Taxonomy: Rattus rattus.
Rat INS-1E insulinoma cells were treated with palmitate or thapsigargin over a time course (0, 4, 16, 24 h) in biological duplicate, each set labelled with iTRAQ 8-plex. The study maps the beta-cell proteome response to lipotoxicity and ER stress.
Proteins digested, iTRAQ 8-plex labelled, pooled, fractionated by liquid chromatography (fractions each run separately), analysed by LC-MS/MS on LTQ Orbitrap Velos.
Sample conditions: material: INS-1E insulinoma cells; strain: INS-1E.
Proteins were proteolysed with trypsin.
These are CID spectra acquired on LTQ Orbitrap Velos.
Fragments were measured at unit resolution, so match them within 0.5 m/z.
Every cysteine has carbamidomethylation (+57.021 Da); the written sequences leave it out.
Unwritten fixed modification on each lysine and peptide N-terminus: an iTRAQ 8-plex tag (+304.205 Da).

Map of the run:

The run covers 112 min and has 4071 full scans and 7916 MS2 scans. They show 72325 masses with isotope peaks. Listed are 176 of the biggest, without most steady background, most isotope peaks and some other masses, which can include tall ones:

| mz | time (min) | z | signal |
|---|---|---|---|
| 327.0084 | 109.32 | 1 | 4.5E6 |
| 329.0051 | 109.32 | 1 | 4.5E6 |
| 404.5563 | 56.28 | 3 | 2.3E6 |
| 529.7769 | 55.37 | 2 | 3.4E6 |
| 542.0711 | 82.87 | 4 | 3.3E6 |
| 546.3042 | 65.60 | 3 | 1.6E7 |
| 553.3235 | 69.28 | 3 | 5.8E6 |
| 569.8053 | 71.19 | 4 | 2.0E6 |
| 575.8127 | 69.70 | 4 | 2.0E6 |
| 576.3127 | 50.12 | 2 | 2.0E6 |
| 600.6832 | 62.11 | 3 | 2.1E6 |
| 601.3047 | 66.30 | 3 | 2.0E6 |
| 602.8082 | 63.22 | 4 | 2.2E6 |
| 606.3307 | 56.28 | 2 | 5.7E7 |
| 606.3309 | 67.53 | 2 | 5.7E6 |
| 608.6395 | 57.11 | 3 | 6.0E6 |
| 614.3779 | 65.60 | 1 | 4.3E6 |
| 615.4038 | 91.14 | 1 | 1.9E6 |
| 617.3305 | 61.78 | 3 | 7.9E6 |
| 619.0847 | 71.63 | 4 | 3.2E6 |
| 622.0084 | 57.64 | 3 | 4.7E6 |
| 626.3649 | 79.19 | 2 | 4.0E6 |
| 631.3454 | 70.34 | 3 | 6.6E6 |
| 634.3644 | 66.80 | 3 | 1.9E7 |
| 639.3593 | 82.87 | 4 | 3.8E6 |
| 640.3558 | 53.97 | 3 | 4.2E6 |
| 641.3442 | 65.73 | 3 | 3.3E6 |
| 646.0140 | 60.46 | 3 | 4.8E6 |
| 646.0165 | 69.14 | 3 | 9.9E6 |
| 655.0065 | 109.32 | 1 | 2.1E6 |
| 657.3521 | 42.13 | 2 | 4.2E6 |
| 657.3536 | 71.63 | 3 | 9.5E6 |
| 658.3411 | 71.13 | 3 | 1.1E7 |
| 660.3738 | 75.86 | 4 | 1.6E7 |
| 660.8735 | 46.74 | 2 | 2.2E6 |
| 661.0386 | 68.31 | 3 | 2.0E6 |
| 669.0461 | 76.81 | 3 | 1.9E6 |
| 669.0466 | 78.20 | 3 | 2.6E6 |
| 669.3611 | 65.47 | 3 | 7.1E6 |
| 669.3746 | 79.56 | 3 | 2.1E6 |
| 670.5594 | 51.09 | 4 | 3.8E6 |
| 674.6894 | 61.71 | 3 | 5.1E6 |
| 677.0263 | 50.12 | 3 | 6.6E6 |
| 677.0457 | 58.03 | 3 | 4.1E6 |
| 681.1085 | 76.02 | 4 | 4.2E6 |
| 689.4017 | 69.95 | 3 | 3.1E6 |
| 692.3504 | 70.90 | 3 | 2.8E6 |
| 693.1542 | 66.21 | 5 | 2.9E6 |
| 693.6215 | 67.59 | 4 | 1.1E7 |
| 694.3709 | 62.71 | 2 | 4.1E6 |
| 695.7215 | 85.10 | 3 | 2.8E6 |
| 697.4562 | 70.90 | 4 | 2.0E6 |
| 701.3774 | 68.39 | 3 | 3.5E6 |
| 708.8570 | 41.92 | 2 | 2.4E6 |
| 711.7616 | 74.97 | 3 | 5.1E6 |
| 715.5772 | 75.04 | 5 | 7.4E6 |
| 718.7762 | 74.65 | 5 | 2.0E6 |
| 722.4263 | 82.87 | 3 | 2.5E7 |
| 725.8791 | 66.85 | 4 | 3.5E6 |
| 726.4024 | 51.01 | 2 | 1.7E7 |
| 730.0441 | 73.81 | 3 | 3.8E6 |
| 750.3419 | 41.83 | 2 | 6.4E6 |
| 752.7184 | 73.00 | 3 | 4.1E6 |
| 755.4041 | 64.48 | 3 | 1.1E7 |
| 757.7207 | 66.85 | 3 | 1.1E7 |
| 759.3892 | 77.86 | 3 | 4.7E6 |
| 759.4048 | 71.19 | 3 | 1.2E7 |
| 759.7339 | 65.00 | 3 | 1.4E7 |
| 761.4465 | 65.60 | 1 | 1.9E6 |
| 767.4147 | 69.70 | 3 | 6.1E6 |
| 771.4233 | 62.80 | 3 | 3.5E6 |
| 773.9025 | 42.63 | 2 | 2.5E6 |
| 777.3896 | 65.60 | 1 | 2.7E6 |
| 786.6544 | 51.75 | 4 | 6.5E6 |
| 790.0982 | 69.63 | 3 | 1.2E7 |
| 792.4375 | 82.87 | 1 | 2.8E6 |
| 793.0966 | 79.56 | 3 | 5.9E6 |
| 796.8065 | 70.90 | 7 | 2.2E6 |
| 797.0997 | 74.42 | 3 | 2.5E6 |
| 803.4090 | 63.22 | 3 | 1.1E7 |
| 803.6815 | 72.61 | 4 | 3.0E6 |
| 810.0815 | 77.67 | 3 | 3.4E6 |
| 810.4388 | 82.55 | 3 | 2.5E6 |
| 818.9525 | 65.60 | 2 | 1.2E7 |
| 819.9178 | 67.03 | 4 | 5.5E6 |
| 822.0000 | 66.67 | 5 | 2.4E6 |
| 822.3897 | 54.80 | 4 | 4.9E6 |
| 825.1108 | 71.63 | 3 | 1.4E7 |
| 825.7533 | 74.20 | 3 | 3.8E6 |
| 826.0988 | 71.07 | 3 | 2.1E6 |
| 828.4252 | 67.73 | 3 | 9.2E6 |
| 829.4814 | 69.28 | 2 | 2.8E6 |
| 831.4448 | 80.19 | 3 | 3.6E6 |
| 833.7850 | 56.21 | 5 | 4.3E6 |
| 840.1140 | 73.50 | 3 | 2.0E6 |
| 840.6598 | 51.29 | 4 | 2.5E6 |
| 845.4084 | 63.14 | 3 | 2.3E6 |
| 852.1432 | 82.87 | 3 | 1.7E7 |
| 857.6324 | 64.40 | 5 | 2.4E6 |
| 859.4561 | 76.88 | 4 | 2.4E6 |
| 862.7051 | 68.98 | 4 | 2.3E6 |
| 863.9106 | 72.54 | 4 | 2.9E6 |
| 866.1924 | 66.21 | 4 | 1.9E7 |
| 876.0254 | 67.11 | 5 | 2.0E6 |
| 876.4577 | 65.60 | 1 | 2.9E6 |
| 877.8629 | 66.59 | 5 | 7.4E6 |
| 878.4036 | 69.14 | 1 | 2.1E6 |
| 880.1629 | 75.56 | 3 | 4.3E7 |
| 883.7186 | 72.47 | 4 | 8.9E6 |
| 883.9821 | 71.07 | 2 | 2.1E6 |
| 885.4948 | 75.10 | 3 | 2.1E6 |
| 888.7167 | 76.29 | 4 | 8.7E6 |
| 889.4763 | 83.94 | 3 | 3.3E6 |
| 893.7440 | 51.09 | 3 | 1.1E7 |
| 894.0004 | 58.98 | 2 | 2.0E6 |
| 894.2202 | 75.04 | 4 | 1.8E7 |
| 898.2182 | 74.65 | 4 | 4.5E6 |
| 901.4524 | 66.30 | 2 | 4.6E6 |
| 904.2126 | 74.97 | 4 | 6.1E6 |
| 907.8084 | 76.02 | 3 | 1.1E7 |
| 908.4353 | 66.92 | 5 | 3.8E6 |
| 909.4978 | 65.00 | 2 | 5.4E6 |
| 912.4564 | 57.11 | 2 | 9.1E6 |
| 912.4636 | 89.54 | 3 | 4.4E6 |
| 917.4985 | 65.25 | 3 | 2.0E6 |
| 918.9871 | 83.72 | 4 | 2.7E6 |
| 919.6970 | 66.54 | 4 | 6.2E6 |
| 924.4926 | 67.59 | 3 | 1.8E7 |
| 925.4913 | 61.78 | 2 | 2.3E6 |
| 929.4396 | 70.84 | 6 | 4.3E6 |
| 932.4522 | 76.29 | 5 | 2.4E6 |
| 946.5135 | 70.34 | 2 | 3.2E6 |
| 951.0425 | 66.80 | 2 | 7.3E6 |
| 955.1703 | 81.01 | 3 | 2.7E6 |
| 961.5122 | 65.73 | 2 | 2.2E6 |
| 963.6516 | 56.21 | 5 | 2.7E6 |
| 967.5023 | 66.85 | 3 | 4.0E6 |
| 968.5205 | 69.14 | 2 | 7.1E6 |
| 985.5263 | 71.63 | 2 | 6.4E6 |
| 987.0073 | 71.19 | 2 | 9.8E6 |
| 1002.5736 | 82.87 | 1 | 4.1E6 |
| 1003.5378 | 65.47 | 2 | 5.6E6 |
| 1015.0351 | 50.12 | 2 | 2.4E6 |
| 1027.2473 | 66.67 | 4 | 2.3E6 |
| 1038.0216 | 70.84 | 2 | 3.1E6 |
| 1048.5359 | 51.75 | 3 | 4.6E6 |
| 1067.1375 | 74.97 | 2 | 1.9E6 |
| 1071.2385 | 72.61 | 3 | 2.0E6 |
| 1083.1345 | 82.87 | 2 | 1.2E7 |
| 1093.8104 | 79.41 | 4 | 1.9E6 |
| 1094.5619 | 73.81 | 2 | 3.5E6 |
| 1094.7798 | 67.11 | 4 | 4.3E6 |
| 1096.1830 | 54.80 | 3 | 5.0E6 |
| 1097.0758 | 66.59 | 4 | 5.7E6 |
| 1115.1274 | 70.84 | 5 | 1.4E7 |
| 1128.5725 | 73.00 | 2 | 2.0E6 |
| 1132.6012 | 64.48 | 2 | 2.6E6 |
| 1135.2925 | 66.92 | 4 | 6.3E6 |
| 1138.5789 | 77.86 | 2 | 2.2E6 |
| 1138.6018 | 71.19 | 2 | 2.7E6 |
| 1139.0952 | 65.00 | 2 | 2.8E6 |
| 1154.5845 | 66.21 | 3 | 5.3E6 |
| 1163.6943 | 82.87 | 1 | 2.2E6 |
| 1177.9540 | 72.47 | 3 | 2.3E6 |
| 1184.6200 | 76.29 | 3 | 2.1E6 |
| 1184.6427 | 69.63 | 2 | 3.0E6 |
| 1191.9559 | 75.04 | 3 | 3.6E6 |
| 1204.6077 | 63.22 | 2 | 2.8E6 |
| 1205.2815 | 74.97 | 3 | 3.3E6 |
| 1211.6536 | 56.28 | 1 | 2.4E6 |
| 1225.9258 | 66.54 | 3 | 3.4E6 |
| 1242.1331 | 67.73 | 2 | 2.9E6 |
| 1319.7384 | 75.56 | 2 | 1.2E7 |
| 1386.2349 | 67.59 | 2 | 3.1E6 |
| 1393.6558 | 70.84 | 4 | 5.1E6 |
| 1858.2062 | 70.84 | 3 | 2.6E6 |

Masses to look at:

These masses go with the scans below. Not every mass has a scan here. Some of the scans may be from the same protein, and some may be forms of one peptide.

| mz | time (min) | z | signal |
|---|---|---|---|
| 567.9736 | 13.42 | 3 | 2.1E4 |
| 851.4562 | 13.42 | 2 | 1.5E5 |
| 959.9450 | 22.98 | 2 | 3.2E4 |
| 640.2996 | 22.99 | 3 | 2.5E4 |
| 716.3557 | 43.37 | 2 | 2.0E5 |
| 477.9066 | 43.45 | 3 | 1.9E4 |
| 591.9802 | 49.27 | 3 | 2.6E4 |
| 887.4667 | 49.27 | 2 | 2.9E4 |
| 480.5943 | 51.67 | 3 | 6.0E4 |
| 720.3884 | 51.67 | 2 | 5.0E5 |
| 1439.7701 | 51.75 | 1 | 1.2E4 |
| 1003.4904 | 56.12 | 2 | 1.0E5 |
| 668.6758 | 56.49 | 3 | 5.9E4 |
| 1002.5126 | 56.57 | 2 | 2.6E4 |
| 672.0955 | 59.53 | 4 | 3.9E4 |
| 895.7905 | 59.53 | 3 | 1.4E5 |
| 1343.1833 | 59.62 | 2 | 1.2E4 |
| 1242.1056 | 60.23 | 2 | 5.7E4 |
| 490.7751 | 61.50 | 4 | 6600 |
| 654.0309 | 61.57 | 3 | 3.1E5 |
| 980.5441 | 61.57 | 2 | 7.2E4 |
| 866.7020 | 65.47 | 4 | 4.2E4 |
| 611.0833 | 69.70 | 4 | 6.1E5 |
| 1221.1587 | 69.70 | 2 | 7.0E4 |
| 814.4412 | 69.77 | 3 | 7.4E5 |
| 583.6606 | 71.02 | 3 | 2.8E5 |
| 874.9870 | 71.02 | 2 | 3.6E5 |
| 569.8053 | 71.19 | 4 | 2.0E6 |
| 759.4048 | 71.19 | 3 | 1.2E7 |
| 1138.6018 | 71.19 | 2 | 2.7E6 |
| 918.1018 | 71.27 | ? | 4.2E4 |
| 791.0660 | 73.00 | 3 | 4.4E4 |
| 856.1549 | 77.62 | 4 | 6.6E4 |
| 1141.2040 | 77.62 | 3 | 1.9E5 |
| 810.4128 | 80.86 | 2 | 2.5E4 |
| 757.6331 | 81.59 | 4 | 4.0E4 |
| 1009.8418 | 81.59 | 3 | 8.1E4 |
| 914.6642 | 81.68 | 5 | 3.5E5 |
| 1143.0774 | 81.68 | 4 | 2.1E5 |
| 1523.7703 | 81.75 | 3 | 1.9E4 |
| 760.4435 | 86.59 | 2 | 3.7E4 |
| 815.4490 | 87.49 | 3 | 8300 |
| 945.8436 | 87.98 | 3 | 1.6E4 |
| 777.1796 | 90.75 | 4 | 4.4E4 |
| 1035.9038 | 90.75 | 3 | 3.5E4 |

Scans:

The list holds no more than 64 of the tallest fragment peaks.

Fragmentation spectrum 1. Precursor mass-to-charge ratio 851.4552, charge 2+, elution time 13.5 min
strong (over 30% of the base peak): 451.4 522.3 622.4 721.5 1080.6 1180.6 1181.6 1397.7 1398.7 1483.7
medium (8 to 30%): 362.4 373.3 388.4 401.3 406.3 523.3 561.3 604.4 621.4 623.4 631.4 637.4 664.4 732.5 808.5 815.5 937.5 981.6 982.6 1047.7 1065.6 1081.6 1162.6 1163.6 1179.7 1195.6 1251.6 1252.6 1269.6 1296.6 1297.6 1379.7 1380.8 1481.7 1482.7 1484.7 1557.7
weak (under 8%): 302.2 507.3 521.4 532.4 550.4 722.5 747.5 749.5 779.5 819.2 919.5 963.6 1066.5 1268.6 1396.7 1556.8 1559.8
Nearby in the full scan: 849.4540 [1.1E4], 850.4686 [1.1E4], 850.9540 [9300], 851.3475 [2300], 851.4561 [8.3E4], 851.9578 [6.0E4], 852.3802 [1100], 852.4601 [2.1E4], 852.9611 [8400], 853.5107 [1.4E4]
Labelled peaks:
451.4 y1
522.3 y2
637.4 y3
981.6 y6
1080.6 y7
1195.6 y8
1296.6 y9
406.3 b1
507.3 b2
622.4 b3
721.5 b4
937.5 b6
1065.6 b7
1180.6 b8
1251.6 b9
747.5 y4-H2O
963.6 y6-H2O
604.4 b3-H2O
919.5 b6-H2O
1162.6 b8-H2O
523.3 y2 isotope
623.4 b3 isotope
722.5 b4 isotope
982.6 y6 isotope
1066.5 b7 isotope
1081.6 y7 isotope
1163.6 b8-H2O isotope
1181.6 b8 isotope
1252.6 b9 isotope
1297.6 y9 isotope
Candidates: {"TTDVESQDAK": "almost certain"}
From: Zinc finger protein 830 (Znf830, Q3MHS2, Rattus norvegicus)

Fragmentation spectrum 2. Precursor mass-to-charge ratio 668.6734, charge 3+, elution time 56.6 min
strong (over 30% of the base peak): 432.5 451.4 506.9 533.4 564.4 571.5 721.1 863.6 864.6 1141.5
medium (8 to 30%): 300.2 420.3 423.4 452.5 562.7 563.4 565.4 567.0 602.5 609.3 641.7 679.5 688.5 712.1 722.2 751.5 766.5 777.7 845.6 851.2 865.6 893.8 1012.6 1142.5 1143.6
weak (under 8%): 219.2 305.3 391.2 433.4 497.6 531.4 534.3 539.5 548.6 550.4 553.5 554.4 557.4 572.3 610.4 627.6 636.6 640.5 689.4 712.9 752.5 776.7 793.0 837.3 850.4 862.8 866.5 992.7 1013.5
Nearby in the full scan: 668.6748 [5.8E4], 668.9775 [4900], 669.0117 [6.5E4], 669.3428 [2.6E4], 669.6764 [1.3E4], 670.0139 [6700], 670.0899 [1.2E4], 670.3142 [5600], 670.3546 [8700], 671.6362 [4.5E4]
Labelled peaks:
451.4 y1
564.4 y2
679.5 y3
766.5 y4
863.6 y5
432.5 y5++
992.7 y6
627.6 y8++
793.0 y10++
420.3 b1
533.4 b2
751.5 b3
1012.6 b5
506.9 b5++
1141.5 b6
571.5 b6++
721.1 b9++
777.7 b10++
423.4 y5-H2O++
712.1 b9-H2O++
452.5 y1 isotope
534.3 b2 isotope
565.4 y2 isotope
752.5 b3 isotope
864.6 y5 isotope
1013.5 b5 isotope
1142.5 b6 isotope
Candidates: {"DIW[Dioxidation]NM[Oxidation]EPSDLK": "highly likely"}
From: Glycogen phosphorylase, liver form (Pygl, P09811, Rattus norvegicus)

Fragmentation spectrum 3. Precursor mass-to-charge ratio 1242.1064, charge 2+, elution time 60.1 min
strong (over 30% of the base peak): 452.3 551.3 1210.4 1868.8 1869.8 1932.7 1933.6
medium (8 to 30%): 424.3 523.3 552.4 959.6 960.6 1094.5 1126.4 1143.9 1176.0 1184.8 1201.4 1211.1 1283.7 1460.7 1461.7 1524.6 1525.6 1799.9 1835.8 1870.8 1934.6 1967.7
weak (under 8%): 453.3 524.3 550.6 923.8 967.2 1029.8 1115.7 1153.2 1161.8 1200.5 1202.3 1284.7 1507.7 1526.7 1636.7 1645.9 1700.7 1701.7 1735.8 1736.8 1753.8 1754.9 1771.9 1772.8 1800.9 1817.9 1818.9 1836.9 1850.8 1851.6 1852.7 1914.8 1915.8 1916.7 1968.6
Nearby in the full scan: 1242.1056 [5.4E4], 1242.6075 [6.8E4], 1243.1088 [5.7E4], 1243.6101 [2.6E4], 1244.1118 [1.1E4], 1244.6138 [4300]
Labelled peaks:
1200.5 y10
1524.6 y13
1835.8 y16
1932.7 y17
967.2 y17++
452.3 b1
551.3 b2
959.6 b6
1115.7 b7
1283.7 b9
1126.4 b17++
1507.7 y13-NH3
1818.9 y16-NH3
1914.8 y17-H2O
424.3 a1
523.3 a2
453.3 b1 isotope
552.4 b2 isotope
960.6 b6 isotope
1284.7 b9 isotope
1525.6 y13 isotope
1836.9 y16 isotope
1933.6 y17 isotope
Candidates: {"FVPPVDRPAPTYSNM[Oxidation]EEVD": "almost certain"}
From: ubiquitinyl hydrolase 1 (Usp19, A0A0G2JVN4, Rattus norvegicus)

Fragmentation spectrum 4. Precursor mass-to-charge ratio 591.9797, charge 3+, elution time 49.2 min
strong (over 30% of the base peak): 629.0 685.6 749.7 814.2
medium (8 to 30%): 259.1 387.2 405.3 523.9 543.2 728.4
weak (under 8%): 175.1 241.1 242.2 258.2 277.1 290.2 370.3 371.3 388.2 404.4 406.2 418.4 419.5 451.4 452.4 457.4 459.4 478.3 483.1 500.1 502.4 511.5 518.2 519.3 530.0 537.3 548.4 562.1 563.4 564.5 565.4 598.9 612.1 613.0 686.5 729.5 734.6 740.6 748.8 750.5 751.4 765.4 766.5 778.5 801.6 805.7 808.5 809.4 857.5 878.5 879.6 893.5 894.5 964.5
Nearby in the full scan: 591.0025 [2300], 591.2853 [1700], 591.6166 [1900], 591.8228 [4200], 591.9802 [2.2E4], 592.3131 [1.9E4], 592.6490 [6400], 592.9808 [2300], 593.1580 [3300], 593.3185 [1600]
Labelled peaks:
277.1 y2
405.3 y3
518.2 y4
728.4 y6
404.4 b1
459.4 b6++
523.9 b7++
629.0 b9++
685.6 b10++
749.7 b11++
814.2 b12++
259.1 y2-H2O
387.2 y3-H2O
406.2 y3 isotope
519.3 y4 isotope
729.5 y6 isotope
Candidates: {"VQGGDREPLLQEE": "almost certain"}
From: RING finger protein 112 (Rnf112, O70418, Rattus norvegicus)

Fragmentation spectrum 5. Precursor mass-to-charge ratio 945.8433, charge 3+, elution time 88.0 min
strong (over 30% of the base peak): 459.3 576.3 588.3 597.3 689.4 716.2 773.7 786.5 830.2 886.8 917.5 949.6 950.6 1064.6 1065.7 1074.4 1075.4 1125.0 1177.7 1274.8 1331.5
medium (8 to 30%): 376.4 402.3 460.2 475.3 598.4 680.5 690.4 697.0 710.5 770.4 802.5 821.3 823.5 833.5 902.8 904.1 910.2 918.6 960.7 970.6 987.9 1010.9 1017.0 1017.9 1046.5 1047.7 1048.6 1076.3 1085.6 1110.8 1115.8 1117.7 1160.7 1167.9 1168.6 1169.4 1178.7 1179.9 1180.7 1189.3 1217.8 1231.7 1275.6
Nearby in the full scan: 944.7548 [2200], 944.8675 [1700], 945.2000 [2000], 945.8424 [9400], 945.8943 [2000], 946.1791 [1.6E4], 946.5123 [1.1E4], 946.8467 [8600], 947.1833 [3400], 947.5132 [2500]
Labelled peaks:
402.3 y3
459.3 y4
588.3 y5
689.4 y6
802.5 y7
917.5 y8
1064.6 y9
1177.7 y10
376.4 b1
475.3 b2
576.3 b3
786.5 b5
949.6 b6
1117.7 b8
1231.7 b9
716.2 b11++
773.7 b12++
830.2 b13++
886.8 b14++
1017.9 b16++
1074.4 b17++
1125.0 b18++
1189.3 b19++
1217.8 b20++
1274.8 b21++
1331.5 b22++
1115.8 b18-H2O++
460.2 y4 isotope
690.4 y6 isotope
918.6 y8 isotope
950.6 b6 isotope
1065.7 y9 isotope
1178.7 y10 isotope
Candidates: {"AVTPLYPANQADIIFDITEGNLR": "almost certain"}
From: Fibulin-1 (Fbln1, D3ZQ25, Rattus norvegicus)

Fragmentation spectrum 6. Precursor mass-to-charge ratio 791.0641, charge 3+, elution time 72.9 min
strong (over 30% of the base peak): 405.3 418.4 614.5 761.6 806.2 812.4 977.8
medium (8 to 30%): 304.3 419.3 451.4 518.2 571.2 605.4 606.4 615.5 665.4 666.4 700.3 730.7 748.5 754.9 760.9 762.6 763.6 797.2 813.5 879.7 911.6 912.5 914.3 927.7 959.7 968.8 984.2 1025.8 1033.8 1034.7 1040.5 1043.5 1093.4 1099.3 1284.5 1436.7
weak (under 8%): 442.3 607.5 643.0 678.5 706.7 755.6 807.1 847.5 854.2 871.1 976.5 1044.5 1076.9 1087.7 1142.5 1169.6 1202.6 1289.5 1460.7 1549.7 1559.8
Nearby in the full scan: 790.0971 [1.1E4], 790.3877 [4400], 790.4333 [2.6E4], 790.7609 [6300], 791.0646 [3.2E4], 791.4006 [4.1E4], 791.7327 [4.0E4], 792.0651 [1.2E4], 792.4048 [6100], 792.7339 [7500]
Labelled peaks:
304.3 y2
405.3 y3
518.2 y4
665.4 y5
812.4 y6
911.6 y7
1040.5 y8
1169.6 y9
1284.5 y10
643.0 y10++
806.2 y13++
879.7 y14++
977.8 y16++
418.4 b1
614.5 b3
761.6 b4
959.7 b6
1087.7 b7
1202.6 b8
1559.8 b11
854.2 b12++
927.7 b13++
984.2 b14++
1034.7 b15++
1099.3 b16++
748.5 y12-H2O++
797.2 y13-H2O++
1025.8 b15-H2O++
419.3 b1 isotope
615.5 b3 isotope
762.6 b4 isotope
813.5 y6 isotope
912.5 y7 isotope
Candidates: {"LPVFPTQDEEVM[Oxidation]M[Oxidation]LTER": "almost certain"}
From: Probable ATP-dependent RNA helicase DDX47 (Ddx47, G3V727, Rattus norvegicus)

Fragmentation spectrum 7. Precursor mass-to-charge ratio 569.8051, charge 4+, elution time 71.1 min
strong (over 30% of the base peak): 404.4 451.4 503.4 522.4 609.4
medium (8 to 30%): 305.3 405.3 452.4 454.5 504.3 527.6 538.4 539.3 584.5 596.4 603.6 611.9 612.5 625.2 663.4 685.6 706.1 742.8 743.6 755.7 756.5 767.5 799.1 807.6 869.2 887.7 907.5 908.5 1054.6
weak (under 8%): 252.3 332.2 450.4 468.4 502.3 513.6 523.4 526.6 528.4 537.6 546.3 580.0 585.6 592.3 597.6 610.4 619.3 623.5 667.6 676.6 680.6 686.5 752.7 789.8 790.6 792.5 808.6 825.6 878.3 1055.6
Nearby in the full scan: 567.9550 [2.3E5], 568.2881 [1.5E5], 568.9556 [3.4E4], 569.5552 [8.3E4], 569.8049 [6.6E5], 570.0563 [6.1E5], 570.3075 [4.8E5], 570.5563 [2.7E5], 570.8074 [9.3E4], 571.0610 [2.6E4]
Labelled peaks:
451.4 y1
522.4 y2
609.4 y3
305.3 y3++
680.6 y4
767.5 y5
611.9 y9++
685.6 y10++
742.8 y11++
807.6 y12++
887.7 y13++
404.4 b1
503.4 b2
663.4 b3
792.5 b4
907.5 b5
454.5 b5++
1054.6 b6
584.5 b7++
706.1 b9++
755.7 b10++
799.1 b11++
546.3 y8-H2O++
869.2 b13-H2O++
405.3 b1 isotope
452.4 y1 isotope
504.3 b2 isotope
523.4 y2 isotope
610.4 y3 isotope
908.5 b5 isotope
1055.6 b6 isotope
Candidates: {"VVCEDFLQDVSASAK": "almost certain"}
From: Poly [ADP-ribose] polymerase 1 (Parp1, P27008, Rattus norvegicus)

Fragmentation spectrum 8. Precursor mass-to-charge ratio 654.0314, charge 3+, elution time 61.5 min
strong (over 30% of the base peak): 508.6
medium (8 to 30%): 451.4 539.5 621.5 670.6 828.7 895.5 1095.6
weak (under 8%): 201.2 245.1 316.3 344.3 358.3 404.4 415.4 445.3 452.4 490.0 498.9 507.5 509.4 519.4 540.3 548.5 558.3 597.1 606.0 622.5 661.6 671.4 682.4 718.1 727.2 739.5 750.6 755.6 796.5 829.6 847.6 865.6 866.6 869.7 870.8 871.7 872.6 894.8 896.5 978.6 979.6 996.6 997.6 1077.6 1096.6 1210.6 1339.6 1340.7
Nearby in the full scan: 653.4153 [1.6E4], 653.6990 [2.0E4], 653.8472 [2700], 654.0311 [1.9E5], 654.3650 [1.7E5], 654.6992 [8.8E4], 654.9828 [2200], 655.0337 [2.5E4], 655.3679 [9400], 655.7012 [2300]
Labelled peaks:
451.4 y1
508.6 y2
621.5 y3
750.6 y4
865.6 y5
404.4 b1
519.4 b2
682.4 b3
739.5 b4
796.5 b5
895.5 b6
996.6 b7
498.9 b7++
1095.6 b8
548.5 b8++
606.0 b9++
1339.6 b10
670.6 b10++
727.2 b11++
755.6 b12++
978.6 b7-H2O
490.0 b7-H2O++
539.5 b8-H2O++
452.4 y1 isotope
509.4 y2 isotope
622.5 y3 isotope
866.6 y5 isotope
896.5 b6 isotope
979.6 b7-H2O isotope
997.6 b7 isotope
1096.6 b8 isotope
1340.7 b10 isotope
Candidates: {"VDYGGVTVDELGK": "almost certain"}
From: Phosphatidylethanolamine-binding protein 1 (Pebp1, P31044, Rattus norvegicus)

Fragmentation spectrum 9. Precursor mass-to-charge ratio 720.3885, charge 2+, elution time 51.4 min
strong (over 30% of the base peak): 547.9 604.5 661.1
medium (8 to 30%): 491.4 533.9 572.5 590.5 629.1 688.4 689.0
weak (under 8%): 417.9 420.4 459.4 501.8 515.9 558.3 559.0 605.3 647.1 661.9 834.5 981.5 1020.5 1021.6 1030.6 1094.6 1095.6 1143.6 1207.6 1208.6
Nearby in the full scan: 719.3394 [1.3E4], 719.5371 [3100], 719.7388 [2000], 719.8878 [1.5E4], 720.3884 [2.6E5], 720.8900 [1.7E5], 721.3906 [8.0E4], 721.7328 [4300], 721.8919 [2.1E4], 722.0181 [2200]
Labelled peaks:
420.4 b1
834.5 b4
981.5 b5
491.4 b5++
1094.6 b6
547.9 b6++
1207.6 b7
604.5 b7++
661.1 b8++
558.3 b2-H2O
688.4 b3-NH3
1095.6 b6 isotope
1208.6 b7 isotope
Candidates: {"DREEM[Oxidation]LIIT": "almost certain"}
From: Intraflagellar transport protein 22 homolog (Ift22, Q5FVJ7, Rattus norvegicus)

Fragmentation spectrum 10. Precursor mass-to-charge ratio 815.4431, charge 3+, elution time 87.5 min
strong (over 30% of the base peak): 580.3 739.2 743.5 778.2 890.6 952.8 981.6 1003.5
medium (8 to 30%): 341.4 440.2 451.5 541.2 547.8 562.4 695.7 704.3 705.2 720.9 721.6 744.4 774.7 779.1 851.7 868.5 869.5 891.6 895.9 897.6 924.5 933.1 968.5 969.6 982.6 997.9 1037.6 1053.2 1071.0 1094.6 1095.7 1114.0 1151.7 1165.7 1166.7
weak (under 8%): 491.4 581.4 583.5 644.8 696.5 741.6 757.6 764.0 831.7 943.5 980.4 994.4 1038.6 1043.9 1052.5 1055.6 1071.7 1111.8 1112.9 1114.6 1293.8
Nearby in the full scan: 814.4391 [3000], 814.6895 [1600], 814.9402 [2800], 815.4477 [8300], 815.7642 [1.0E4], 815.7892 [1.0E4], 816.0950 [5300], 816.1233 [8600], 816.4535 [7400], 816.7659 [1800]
Labelled peaks:
451.5 y1
580.3 y2
743.5 y3
890.6 y4
1037.6 y5
1151.7 y6
868.5 b5
981.6 b6
1094.6 b7
547.8 b7++
1165.7 b8
583.5 b8++
1293.8 b9
704.3 b10++
778.2 b11++
851.7 b12++
933.1 b13++
997.9 b14++
562.4 y2-H2O
581.4 y2 isotope
744.4 y3 isotope
869.5 b5 isotope
891.6 y4 isotope
982.6 b6 isotope
1038.6 y5 isotope
1095.7 b7 isotope
1166.7 b8 isotope
Candidates: {"DGDLYILAQNFFYEK": "highly likely"}
From: Heparan sulfate 2-O-sulfotransferase 1 (Hs2st1, G3V7N0, Rattus norvegicus)

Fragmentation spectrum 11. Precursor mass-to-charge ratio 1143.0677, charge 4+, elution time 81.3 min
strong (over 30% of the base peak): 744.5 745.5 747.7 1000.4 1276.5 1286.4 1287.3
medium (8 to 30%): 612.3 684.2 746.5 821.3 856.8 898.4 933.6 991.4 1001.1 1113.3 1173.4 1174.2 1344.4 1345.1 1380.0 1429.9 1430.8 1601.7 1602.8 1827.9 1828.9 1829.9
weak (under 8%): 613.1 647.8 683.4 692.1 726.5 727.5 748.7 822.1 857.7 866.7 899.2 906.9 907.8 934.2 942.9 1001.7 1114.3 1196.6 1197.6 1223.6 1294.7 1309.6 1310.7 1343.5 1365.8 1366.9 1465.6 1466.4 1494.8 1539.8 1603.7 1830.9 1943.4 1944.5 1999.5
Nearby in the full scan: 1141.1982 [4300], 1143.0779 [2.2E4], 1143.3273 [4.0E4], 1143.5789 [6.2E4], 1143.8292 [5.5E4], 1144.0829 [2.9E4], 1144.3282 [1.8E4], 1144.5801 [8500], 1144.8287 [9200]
Labelled peaks:
744.5 y6
1196.6 y10
1309.6 y11
1173.4 y20++
1286.4 y22++
1343.5 y23++
1429.9 y25++
1602.8 y28++
866.7 b2
1223.6 b5
612.3 b5++
1294.7 b6
1365.8 b7
683.4 b7++
747.7 b8++
821.3 b9++
856.8 b10++
906.9 b11++
1000.4 b13++
1113.3 b15++
726.5 y6-H2O
727.5 y6-NH3
933.6 b12-H2O++
745.5 y6 isotope
1197.6 y10 isotope
1310.7 y11 isotope
1366.9 b7 isotope
Candidates: {"KEIEDAAQFATADPEPPLEELGYHIYSSDPPFEVR": "highly likely"}
From: Pyruvate dehydrogenase E1 component subunit alpha, somatic form, mitochondrial (Pdha1, P26284, Rattus norvegicus)

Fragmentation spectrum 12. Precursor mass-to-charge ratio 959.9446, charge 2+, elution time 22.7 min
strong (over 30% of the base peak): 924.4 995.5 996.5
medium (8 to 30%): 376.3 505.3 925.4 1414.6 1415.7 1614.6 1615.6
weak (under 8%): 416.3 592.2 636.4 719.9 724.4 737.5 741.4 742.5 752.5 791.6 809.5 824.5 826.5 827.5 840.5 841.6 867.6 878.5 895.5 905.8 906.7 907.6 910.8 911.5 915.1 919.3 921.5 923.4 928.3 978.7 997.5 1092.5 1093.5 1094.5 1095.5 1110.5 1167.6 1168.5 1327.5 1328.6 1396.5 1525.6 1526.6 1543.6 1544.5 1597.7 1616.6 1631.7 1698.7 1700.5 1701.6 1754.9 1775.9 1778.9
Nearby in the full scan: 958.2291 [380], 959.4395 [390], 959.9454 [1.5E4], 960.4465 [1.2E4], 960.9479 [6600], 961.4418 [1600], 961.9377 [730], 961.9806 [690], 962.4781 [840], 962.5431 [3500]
Labelled peaks:
416.3 y3
636.4 y5
737.5 y6
824.5 y7
995.5 y9
1110.5 y10
1167.6 y11
1327.5 y12
1414.6 y13
376.3 b1
505.3 b2
592.2 b3
752.5 b4
809.5 b5
924.4 b6
1095.5 b8
1631.7 b13
921.5 y8-NH3
1092.5 y10-H2O
1396.5 y13-H2O
1525.6 y14-H2O
1614.6 b13-NH3
724.4 a4
925.4 b6 isotope
996.5 y9 isotope
1168.5 y11 isotope
1415.7 y13 isotope
1615.6 b13-NH3 isotope
Candidates: {"AESCGN[Deamidated]GNSTGYQIR": "almost certain"}
From: ATP-dependent DNA/RNA helicase DHX36 (Dhx36, D4A2Z8, Rattus norvegicus)

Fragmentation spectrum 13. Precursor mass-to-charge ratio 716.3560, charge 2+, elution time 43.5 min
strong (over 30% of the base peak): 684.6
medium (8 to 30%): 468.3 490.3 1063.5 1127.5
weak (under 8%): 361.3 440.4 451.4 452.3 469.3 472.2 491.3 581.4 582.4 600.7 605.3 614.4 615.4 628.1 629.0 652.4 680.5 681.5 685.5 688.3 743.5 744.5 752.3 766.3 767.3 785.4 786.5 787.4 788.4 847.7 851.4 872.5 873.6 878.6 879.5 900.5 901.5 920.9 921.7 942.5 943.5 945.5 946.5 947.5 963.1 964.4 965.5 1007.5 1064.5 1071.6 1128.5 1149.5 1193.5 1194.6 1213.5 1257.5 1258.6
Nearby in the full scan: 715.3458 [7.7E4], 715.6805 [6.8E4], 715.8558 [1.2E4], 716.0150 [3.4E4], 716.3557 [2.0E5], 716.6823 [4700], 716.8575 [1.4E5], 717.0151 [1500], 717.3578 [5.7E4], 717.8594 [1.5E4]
Labelled peaks:
361.3 y3
490.3 y4
851.4 y7
964.4 y8
468.3 b1
581.4 b2
680.5 b3
942.5 b5
1257.5 b8
946.5 y8-H2O
440.4 a1
652.4 a3
469.3 b1 isotope
491.3 y4 isotope
582.4 b2 isotope
681.5 b3 isotope
943.5 b5 isotope
965.5 y8 isotope
1258.6 b8 isotope
Candidates: {"YLVM[Oxidation]DEADR": "almost certain"}
From: Probable ATP-dependent RNA helicase DDX47 (Ddx47, G3V727, Rattus norvegicus)

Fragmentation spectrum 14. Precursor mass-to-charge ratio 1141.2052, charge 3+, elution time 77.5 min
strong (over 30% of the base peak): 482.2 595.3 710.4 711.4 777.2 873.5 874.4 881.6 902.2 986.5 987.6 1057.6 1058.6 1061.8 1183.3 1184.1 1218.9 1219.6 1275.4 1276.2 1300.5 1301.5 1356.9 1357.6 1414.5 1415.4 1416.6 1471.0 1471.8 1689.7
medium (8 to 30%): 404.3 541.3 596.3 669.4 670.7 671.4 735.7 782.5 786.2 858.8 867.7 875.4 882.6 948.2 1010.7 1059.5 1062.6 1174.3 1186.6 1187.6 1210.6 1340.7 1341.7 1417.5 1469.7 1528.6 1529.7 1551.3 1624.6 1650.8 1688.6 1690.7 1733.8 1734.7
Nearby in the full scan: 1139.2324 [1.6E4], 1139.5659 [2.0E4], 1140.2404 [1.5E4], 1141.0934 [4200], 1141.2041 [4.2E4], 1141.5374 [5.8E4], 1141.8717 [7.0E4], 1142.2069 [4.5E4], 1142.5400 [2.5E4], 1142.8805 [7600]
Labelled peaks:
482.2 y3
595.3 y4
710.4 y5
873.5 y6
986.5 y7
1057.6 y8
1186.6 y9
1300.5 y10
1528.6 y12
404.3 b1
541.3 b2
669.4 b3
782.5 b4
881.6 b5
1010.7 b6
1340.7 b9
1469.7 b10
735.7 b10++
786.2 b11++
1733.8 b12
867.7 b12++
1061.8 b15++
1183.3 b17++
1218.9 b18++
1275.4 b19++
1356.9 b20++
1414.5 b21++
1471.0 b22++
1624.6 b24++
1174.3 b17-H2O++
596.3 y4 isotope
711.4 y5 isotope
874.4 y6 isotope
882.6 b5 isotope
987.6 y7 isotope
1058.6 y8 isotope
1187.6 y9 isotope
1341.7 b9 isotope
1529.7 y12 isotope
Candidates: {"VHQLVENTDETYCIDNEALYDICFR": "almost certain"}
From: Tubulin beta-5 chain (Tubb5, P69897, Rattus norvegicus) (or a close relative)

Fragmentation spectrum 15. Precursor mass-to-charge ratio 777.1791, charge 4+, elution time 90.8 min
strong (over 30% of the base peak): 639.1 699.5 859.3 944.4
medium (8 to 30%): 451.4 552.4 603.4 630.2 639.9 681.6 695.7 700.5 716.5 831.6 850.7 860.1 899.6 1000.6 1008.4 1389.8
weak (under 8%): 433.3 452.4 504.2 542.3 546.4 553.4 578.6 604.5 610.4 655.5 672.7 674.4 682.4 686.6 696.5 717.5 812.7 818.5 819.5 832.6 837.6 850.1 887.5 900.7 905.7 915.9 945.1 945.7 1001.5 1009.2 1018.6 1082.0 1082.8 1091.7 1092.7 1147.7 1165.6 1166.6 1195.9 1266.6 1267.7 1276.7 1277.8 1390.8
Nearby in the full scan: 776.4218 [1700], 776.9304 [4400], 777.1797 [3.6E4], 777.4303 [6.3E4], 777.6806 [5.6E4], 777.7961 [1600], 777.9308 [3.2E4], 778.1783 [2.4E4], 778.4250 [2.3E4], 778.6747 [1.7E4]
Labelled peaks:
451.4 y1
552.4 y2
699.5 y3
812.7 y4
899.6 y5
859.3 y12++
944.4 y14++
1008.4 y15++
603.4 b3
716.5 b4
831.6 b5
1091.7 b7
1276.7 b9
639.1 b9++
1389.8 b10
695.7 b10++
1147.7 b18++
452.4 y1 isotope
553.4 y2 isotope
604.5 b3 isotope
700.5 y3 isotope
717.5 b4 isotope
832.6 b5 isotope
900.7 y5 isotope
1092.7 b7 isotope
1390.8 b10 isotope
Candidates: {"QAVIDLM[Oxidation]QGIPVTEDLYSIFTK": "almost certain"}
From: Inositol polyphosphate-5-phosphatase F (Inpp5f, A0A8I5ZLP4, Rattus norvegicus)

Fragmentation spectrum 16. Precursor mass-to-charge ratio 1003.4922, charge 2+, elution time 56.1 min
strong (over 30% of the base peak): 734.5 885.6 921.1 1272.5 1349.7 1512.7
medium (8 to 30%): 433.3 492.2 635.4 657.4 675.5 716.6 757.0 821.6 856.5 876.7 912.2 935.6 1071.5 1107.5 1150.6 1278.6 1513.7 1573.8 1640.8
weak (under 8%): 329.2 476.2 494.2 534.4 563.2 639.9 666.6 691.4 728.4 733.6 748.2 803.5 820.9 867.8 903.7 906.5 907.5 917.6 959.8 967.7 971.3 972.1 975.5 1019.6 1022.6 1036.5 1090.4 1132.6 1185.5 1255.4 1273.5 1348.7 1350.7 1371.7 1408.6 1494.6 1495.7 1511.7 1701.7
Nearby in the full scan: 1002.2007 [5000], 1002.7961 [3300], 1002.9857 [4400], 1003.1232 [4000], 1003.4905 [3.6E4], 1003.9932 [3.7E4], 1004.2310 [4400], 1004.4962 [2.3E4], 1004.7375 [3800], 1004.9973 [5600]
Labelled peaks:
494.2 y4
657.4 y5
728.4 y6
856.5 y7
1071.5 y9
1185.5 y10
1272.5 y11
1371.7 y12
1573.8 y14
433.3 b1
534.4 b2
635.4 b3
734.5 b4
821.6 b5
935.6 b6
1022.6 b7
1150.6 b8
1278.6 b9
1349.7 b10
1512.7 b11
1640.8 b12
476.2 y4-H2O
716.6 b4-H2O
803.5 b5-H2O
917.6 b6-H2O
1132.6 b8-H2O
907.5 a6
1273.5 y11 isotope
1350.7 b10 isotope
1513.7 b11 isotope
Candidates: {"QTTVSNSQQAYQEAF": "almost certain"}
From: 14-3-3 protein beta/alpha (Ywhab, P35213, Rattus norvegicus)

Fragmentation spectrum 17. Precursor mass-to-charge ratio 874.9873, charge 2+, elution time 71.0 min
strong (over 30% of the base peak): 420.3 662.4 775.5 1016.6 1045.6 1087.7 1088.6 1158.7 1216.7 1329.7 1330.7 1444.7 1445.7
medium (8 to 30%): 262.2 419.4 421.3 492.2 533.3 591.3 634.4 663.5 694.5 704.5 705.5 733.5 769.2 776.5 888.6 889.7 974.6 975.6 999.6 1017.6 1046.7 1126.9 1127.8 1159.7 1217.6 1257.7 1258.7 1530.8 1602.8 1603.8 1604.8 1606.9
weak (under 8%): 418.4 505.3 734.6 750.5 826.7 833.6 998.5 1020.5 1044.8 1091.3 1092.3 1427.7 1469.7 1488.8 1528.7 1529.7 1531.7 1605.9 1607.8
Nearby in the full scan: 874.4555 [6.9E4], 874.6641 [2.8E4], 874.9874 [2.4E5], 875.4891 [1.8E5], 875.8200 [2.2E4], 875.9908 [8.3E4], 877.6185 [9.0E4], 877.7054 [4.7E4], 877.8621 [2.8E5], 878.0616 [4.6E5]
Labelled peaks:
262.2 y2
492.2 y4
591.3 y5
704.5 y6
775.5 y7
888.6 y8
1016.6 y9
1087.7 y10
1216.7 y11
1329.7 y12
420.3 b1
533.3 b2
662.4 b3
733.5 b4
974.6 b6
1045.6 b7
1158.7 b8
1257.7 b9
998.5 y9-H2O
999.6 y9-NH3
1469.7 b11-H2O
505.3 a2
634.4 a3
833.6 a5
421.3 b1 isotope
663.5 b3 isotope
734.6 b4 isotope
776.5 y7 isotope
889.7 y8 isotope
975.6 b6 isotope
1017.6 y9 isotope
1046.7 b7 isotope
1088.6 y10 isotope
1159.7 b8 isotope
1217.6 y11 isotope
1258.7 b9 isotope
1330.7 y12 isotope
Candidates: {"DLEAQIAIVTESR": "almost certain"}
From: CDP-diacylglycerol--glycerol-3-phosphate 3-phosphatidyltransferase (Pgs1, A6HL41, Rattus norvegicus)

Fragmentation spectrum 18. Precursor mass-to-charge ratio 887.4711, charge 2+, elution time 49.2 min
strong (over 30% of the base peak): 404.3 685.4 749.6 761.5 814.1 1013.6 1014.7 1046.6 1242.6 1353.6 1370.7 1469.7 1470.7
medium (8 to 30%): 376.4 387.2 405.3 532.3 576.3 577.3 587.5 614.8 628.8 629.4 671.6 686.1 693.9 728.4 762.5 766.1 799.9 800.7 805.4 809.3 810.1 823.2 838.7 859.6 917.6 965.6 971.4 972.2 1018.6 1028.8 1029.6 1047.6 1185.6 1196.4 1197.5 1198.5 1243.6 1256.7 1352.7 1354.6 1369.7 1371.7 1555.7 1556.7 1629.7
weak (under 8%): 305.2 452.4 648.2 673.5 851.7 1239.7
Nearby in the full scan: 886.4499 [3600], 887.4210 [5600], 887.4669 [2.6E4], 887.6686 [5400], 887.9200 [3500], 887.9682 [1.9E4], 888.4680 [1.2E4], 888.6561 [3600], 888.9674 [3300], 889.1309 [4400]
The same neutral mass as scan 4, at another charge and at about the same time. Shared peaks include that scan's b1, b10++, b11++, b12++ and y6.
Labelled peaks:
728.4 y6
1013.6 y8
1185.6 y10
1242.6 y11
1370.7 y12
686.1 y12++
404.3 b1
532.3 b2
761.5 b5
917.6 b6
1046.6 b7
1256.7 b9
1369.7 b10
685.4 b10++
749.6 b11++
814.1 b12++
387.2 y3-H2O
1353.6 y12-NH3
629.4 b4-NH3
1029.6 b7-NH3
1239.7 b9-NH3
376.4 a1
1018.6 a7
1352.7 y12-H2O or b10-NH3
762.5 b5 isotope
1014.7 y8 isotope
1047.6 b7 isotope
1243.6 y11 isotope
1354.6 y12-NH3 isotope
1371.7 y12 isotope
Candidates: {"VQGGDREPLLQEE": "highly likely"}
From: RING finger protein 112 (Rnf112, O70418, Rattus norvegicus)

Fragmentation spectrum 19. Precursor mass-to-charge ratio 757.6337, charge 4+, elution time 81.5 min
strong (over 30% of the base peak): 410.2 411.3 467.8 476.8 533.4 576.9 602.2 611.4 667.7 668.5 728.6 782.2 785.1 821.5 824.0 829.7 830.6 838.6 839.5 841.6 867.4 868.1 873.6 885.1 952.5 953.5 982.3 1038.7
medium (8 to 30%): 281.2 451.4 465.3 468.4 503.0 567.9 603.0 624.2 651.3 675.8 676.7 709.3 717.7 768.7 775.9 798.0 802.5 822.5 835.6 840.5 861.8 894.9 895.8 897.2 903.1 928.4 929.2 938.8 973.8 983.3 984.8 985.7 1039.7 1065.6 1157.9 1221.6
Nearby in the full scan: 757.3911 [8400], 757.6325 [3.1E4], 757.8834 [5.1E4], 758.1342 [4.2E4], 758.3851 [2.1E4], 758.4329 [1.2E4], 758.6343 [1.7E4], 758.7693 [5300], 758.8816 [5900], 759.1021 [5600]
Labelled peaks:
709.3 y6
717.7 y9++
782.2 y10++
838.6 y11++
894.9 y12++
938.8 y13++
982.3 y14++
1038.7 y15++
465.3 b1
952.5 b6
1065.6 b7
798.0 b12++
821.5 b5-H2O
1221.6 b9-H2O
822.5 b5-H2O isotope
953.5 b6 isotope
Candidates: {"CSDATLLSSLLEEM[Dioxidation]KTTLSQC": "highly likely"}
From: AP-3 complex subunit delta-1 (Ap3d1, F7F0K5, Rattus norvegicus)

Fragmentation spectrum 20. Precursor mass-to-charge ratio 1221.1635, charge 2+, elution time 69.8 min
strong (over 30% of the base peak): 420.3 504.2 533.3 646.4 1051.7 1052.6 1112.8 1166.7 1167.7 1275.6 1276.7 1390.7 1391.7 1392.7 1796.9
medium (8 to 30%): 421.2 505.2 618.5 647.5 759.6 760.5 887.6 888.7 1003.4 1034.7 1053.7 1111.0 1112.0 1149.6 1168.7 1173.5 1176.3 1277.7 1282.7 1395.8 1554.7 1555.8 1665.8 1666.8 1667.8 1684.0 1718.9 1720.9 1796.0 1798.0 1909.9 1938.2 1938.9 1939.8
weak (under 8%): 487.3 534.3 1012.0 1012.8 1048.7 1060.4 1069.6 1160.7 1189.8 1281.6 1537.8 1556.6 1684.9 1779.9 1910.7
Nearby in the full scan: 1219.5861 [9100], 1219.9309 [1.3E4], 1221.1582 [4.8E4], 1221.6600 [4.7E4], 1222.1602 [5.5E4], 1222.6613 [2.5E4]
Labelled peaks:
504.2 y4
1051.7 y6
1166.7 y7
1281.6 y8
1554.7 y10
1796.0 y12
1012.0 y14++
420.3 b1
533.3 b2
646.4 b3
759.6 b4
887.6 b5
1160.7 b7
1275.6 b8
1390.7 b9
1938.2 b11
487.3 y4-NH3
1149.6 y7-NH3
1537.8 y10-NH3
1665.8 y11-NH3
618.5 a3
421.2 b1 isotope
534.3 b2 isotope
647.5 b3 isotope
760.5 b4 isotope
1052.6 y6 isotope
Candidates: {"DLILQCLDDKDESIR": "almost certain"}
From: AP-3 complex subunit delta-1 (Ap3d1, F7F0K5, Rattus norvegicus)

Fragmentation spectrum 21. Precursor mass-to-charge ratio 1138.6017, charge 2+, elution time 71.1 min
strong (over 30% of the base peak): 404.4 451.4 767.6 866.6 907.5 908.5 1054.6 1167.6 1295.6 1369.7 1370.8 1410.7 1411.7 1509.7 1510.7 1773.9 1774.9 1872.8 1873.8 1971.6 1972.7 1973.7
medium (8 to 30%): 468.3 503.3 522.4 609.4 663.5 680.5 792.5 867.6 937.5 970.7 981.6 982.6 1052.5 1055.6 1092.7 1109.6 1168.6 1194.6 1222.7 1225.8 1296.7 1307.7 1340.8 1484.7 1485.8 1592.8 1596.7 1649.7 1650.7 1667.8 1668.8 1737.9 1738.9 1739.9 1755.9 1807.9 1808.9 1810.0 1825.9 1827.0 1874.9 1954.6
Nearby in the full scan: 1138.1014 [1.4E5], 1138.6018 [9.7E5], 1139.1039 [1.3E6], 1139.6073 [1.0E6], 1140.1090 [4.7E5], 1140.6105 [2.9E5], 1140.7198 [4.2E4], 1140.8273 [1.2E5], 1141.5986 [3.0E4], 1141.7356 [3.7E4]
Same neutral mass as scan 7, at another charge and at about the same time. Shared peaks include that scan's b4, b5, b6, y1, y2, y3, y4 and y5.
Labelled peaks:
451.4 y1
522.4 y2
609.4 y3
680.5 y4
767.6 y5
866.6 y6
981.6 y7
1109.6 y8
1222.7 y9
1369.7 y10
1484.7 y11
1773.9 y13
1872.8 y14
404.4 b1
503.3 b2
663.5 b3
792.5 b4
907.5 b5
1054.6 b6
1167.6 b7
1295.6 b8
1410.7 b9
1509.7 b10
1596.7 b11
1667.8 b12
1825.9 b14
1092.7 y8-NH3
1755.9 y13-H2O
1649.7 b12-H2O
1737.9 b13-NH3
1807.9 b14-H2O
867.6 y6 isotope
908.5 b5 isotope
982.6 y7 isotope
1055.6 b6 isotope
1168.6 b7 isotope
1296.7 b8 isotope
1370.8 y10 isotope
1411.7 b9 isotope
1510.7 b10 isotope
1650.7 b12-H2O isotope
1668.8 b12 isotope
1774.9 y13 isotope
1827.0 b14 isotope
1873.8 y14 isotope
Candidates: {"VVCEDFLQDVSASAK": "almost certain"}
From: Poly [ADP-ribose] polymerase 1 (Parp1, P27008, Rattus norvegicus)

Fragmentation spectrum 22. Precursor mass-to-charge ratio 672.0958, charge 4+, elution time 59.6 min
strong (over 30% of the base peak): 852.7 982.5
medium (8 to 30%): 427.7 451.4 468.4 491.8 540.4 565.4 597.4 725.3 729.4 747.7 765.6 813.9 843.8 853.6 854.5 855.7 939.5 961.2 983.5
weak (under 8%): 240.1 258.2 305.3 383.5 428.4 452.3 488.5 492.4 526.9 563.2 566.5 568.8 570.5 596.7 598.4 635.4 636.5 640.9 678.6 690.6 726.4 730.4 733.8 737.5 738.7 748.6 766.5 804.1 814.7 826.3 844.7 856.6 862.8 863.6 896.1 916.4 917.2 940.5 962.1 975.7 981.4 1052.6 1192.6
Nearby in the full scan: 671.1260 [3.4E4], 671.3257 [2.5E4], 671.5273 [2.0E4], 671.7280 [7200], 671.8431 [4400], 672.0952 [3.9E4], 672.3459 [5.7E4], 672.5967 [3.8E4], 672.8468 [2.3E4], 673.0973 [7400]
Labelled peaks:
451.4 y1
565.4 y2
765.6 y4
975.7 y6
690.6 y9++
747.7 y10++
804.1 y11++
852.7 y12++
468.4 b1
597.4 b2
725.3 b3
427.7 b4++
982.5 b5
540.4 b6++
1192.6 b7
961.2 b13++
635.4 y3-NH3
452.3 y1 isotope
566.5 y2 isotope
598.4 b2 isotope
636.5 y3-NH3 isotope
726.4 b3 isotope
766.5 y4 isotope
983.5 b5 isotope
Candidates: {"YEQEQPLNCDEPILSNK": "almost certain"}
From: Phosphatidylethanolamine-binding protein 1 (Pebp1, P31044, Rattus norvegicus)

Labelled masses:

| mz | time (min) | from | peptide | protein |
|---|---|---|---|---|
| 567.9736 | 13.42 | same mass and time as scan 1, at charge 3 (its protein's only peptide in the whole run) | TTDVESQDAK | Znf830 (rests on one peptide) |
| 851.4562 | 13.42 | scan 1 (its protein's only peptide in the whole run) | TTDVESQDAK | Znf830 (rests on one peptide) |
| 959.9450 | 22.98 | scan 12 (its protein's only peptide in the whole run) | AESCGN[Deamidated]GNSTGYQIR | Dhx36 (rests on one peptide) |
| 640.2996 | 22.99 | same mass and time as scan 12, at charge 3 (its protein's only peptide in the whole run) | AESCGN[Deamidated]GNSTGYQIR | Dhx36 (rests on one peptide) |
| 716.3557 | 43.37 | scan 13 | YLVM[Oxidation]DEADR | Ddx47 |
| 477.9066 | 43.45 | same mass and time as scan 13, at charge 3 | YLVM[Oxidation]DEADR | Ddx47 |
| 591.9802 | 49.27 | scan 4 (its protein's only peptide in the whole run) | VQGGDREPLLQEE | Rnf112 (rests on one peptide) |
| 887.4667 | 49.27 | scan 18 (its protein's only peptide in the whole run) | VQGGDREPLLQEE | Rnf112 (rests on one peptide) |
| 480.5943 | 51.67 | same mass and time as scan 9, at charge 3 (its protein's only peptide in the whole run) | DREEM[Oxidation]LIIT | Ift22 (rests on one peptide) |
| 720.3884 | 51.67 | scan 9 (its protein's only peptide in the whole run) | DREEM[Oxidation]LIIT | Ift22 (rests on one peptide) |
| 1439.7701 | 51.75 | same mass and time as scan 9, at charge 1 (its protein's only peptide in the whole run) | DREEM[Oxidation]LIIT | Ift22 (rests on one peptide) |
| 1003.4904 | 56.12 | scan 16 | QTTVSNSQQAYQEAF | Ywhab |
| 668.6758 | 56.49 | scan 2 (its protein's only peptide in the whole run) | DIW[Dioxidation]NM[Oxidation]EPSDLK | Pygl (rests on one peptide) |
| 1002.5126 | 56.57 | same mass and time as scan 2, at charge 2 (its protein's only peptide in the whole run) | DIW[Dioxidation]NM[Oxidation]EPSDLK | Pygl (rests on one peptide) |
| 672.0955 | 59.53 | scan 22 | YEQEQPLNCDEPILSNK | Pebp1 |
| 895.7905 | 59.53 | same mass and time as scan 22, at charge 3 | YEQEQPLNCDEPILSNK | Pebp1 |
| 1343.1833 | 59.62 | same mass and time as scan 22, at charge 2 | YEQEQPLNCDEPILSNK | Pebp1 |
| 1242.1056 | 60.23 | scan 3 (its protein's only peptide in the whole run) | FVPPVDRPAPTYSNM[Oxidation]EEVD | Usp19 (rests on one peptide) |
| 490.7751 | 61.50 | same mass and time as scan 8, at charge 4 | VDYGGVTVDELGK | Pebp1 |
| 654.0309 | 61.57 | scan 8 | VDYGGVTVDELGK | Pebp1 |
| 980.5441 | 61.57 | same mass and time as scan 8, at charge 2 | VDYGGVTVDELGK | Pebp1 |
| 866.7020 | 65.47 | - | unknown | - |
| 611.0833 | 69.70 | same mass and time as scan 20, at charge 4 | DLILQCLDDKDESIR | Ap3d1 |
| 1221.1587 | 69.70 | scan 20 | DLILQCLDDKDESIR | Ap3d1 |
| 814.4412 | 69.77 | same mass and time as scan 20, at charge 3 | DLILQCLDDKDESIR | Ap3d1 |
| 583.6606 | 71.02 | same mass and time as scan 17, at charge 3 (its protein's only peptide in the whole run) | DLEAQIAIVTESR | Pgs1 (rests on one peptide) |
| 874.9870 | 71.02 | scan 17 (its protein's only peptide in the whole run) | DLEAQIAIVTESR | Pgs1 (rests on one peptide) |
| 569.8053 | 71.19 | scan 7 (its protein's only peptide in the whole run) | VVCEDFLQDVSASAK | Parp1 (rests on one peptide) |
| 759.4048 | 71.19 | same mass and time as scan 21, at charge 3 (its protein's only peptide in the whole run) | VVCEDFLQDVSASAK | Parp1 (rests on one peptide) |
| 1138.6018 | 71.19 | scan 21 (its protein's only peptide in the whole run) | VVCEDFLQDVSASAK | Parp1 (rests on one peptide) |
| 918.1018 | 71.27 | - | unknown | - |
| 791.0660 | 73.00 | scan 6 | LPVFPTQDEEVM[Oxidation]M[Oxidation]LTER | Ddx47 |
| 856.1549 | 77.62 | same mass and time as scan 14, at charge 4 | VHQLVENTDETYCIDNEALYDICFR | Tubb5 (or a close relative) |
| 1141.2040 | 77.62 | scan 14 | VHQLVENTDETYCIDNEALYDICFR | Tubb5 (or a close relative) |
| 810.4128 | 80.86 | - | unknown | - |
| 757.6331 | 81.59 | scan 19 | CSDATLLSSLLEEM[Dioxidation]KTTLSQC | Ap3d1 |
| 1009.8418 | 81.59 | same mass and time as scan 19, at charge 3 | CSDATLLSSLLEEM[Dioxidation]KTTLSQC | Ap3d1 |
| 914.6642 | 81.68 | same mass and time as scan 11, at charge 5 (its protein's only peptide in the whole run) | KEIEDAAQFATADPEPPLEELGYHIYSSDPPFEVR | Pdha1 (rests on one peptide) |
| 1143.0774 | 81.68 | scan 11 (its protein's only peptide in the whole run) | KEIEDAAQFATADPEPPLEELGYHIYSSDPPFEVR | Pdha1 (rests on one peptide) |
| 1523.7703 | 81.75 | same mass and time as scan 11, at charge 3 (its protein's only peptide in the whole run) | KEIEDAAQFATADPEPPLEELGYHIYSSDPPFEVR | Pdha1 (rests on one peptide) |
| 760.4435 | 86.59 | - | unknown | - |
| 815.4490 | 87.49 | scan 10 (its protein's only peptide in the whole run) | DGDLYILAQNFFYEK | Hs2st1 (rests on one peptide) |
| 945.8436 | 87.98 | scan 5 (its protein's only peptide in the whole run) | AVTPLYPANQADIIFDITEGNLR | Fbln1 (rests on one peptide) |
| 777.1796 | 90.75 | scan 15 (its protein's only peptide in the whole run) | QAVIDLM[Oxidation]QGIPVTEDLYSIFTK | Inpp5f (rests on one peptide) |
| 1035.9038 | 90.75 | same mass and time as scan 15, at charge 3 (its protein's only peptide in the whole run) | QAVIDLM[Oxidation]QGIPVTEDLYSIFTK | Inpp5f (rests on one peptide) |

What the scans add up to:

- Scans 6 and 13: 2 peptides of Probable ATP-dependent RNA helicase DDX47 (Ddx47, G3V727, Rattus norvegicus). These scans cover residues 172-180 and 388-404 of its 457 residues.
- Scans 8 and 22: 2 peptides of Phosphatidylethanolamine-binding protein 1 (Pebp1, P31044, Rattus norvegicus). These scans cover residues 27-39 and 125-141 of its 187 residues.
- Scans 19 and 20: 2 peptides of AP-3 complex subunit delta-1 (Ap3d1, F7F0K5, Rattus norvegicus). These scans cover residues 343-357 and 1184-1204 of its 1204 residues.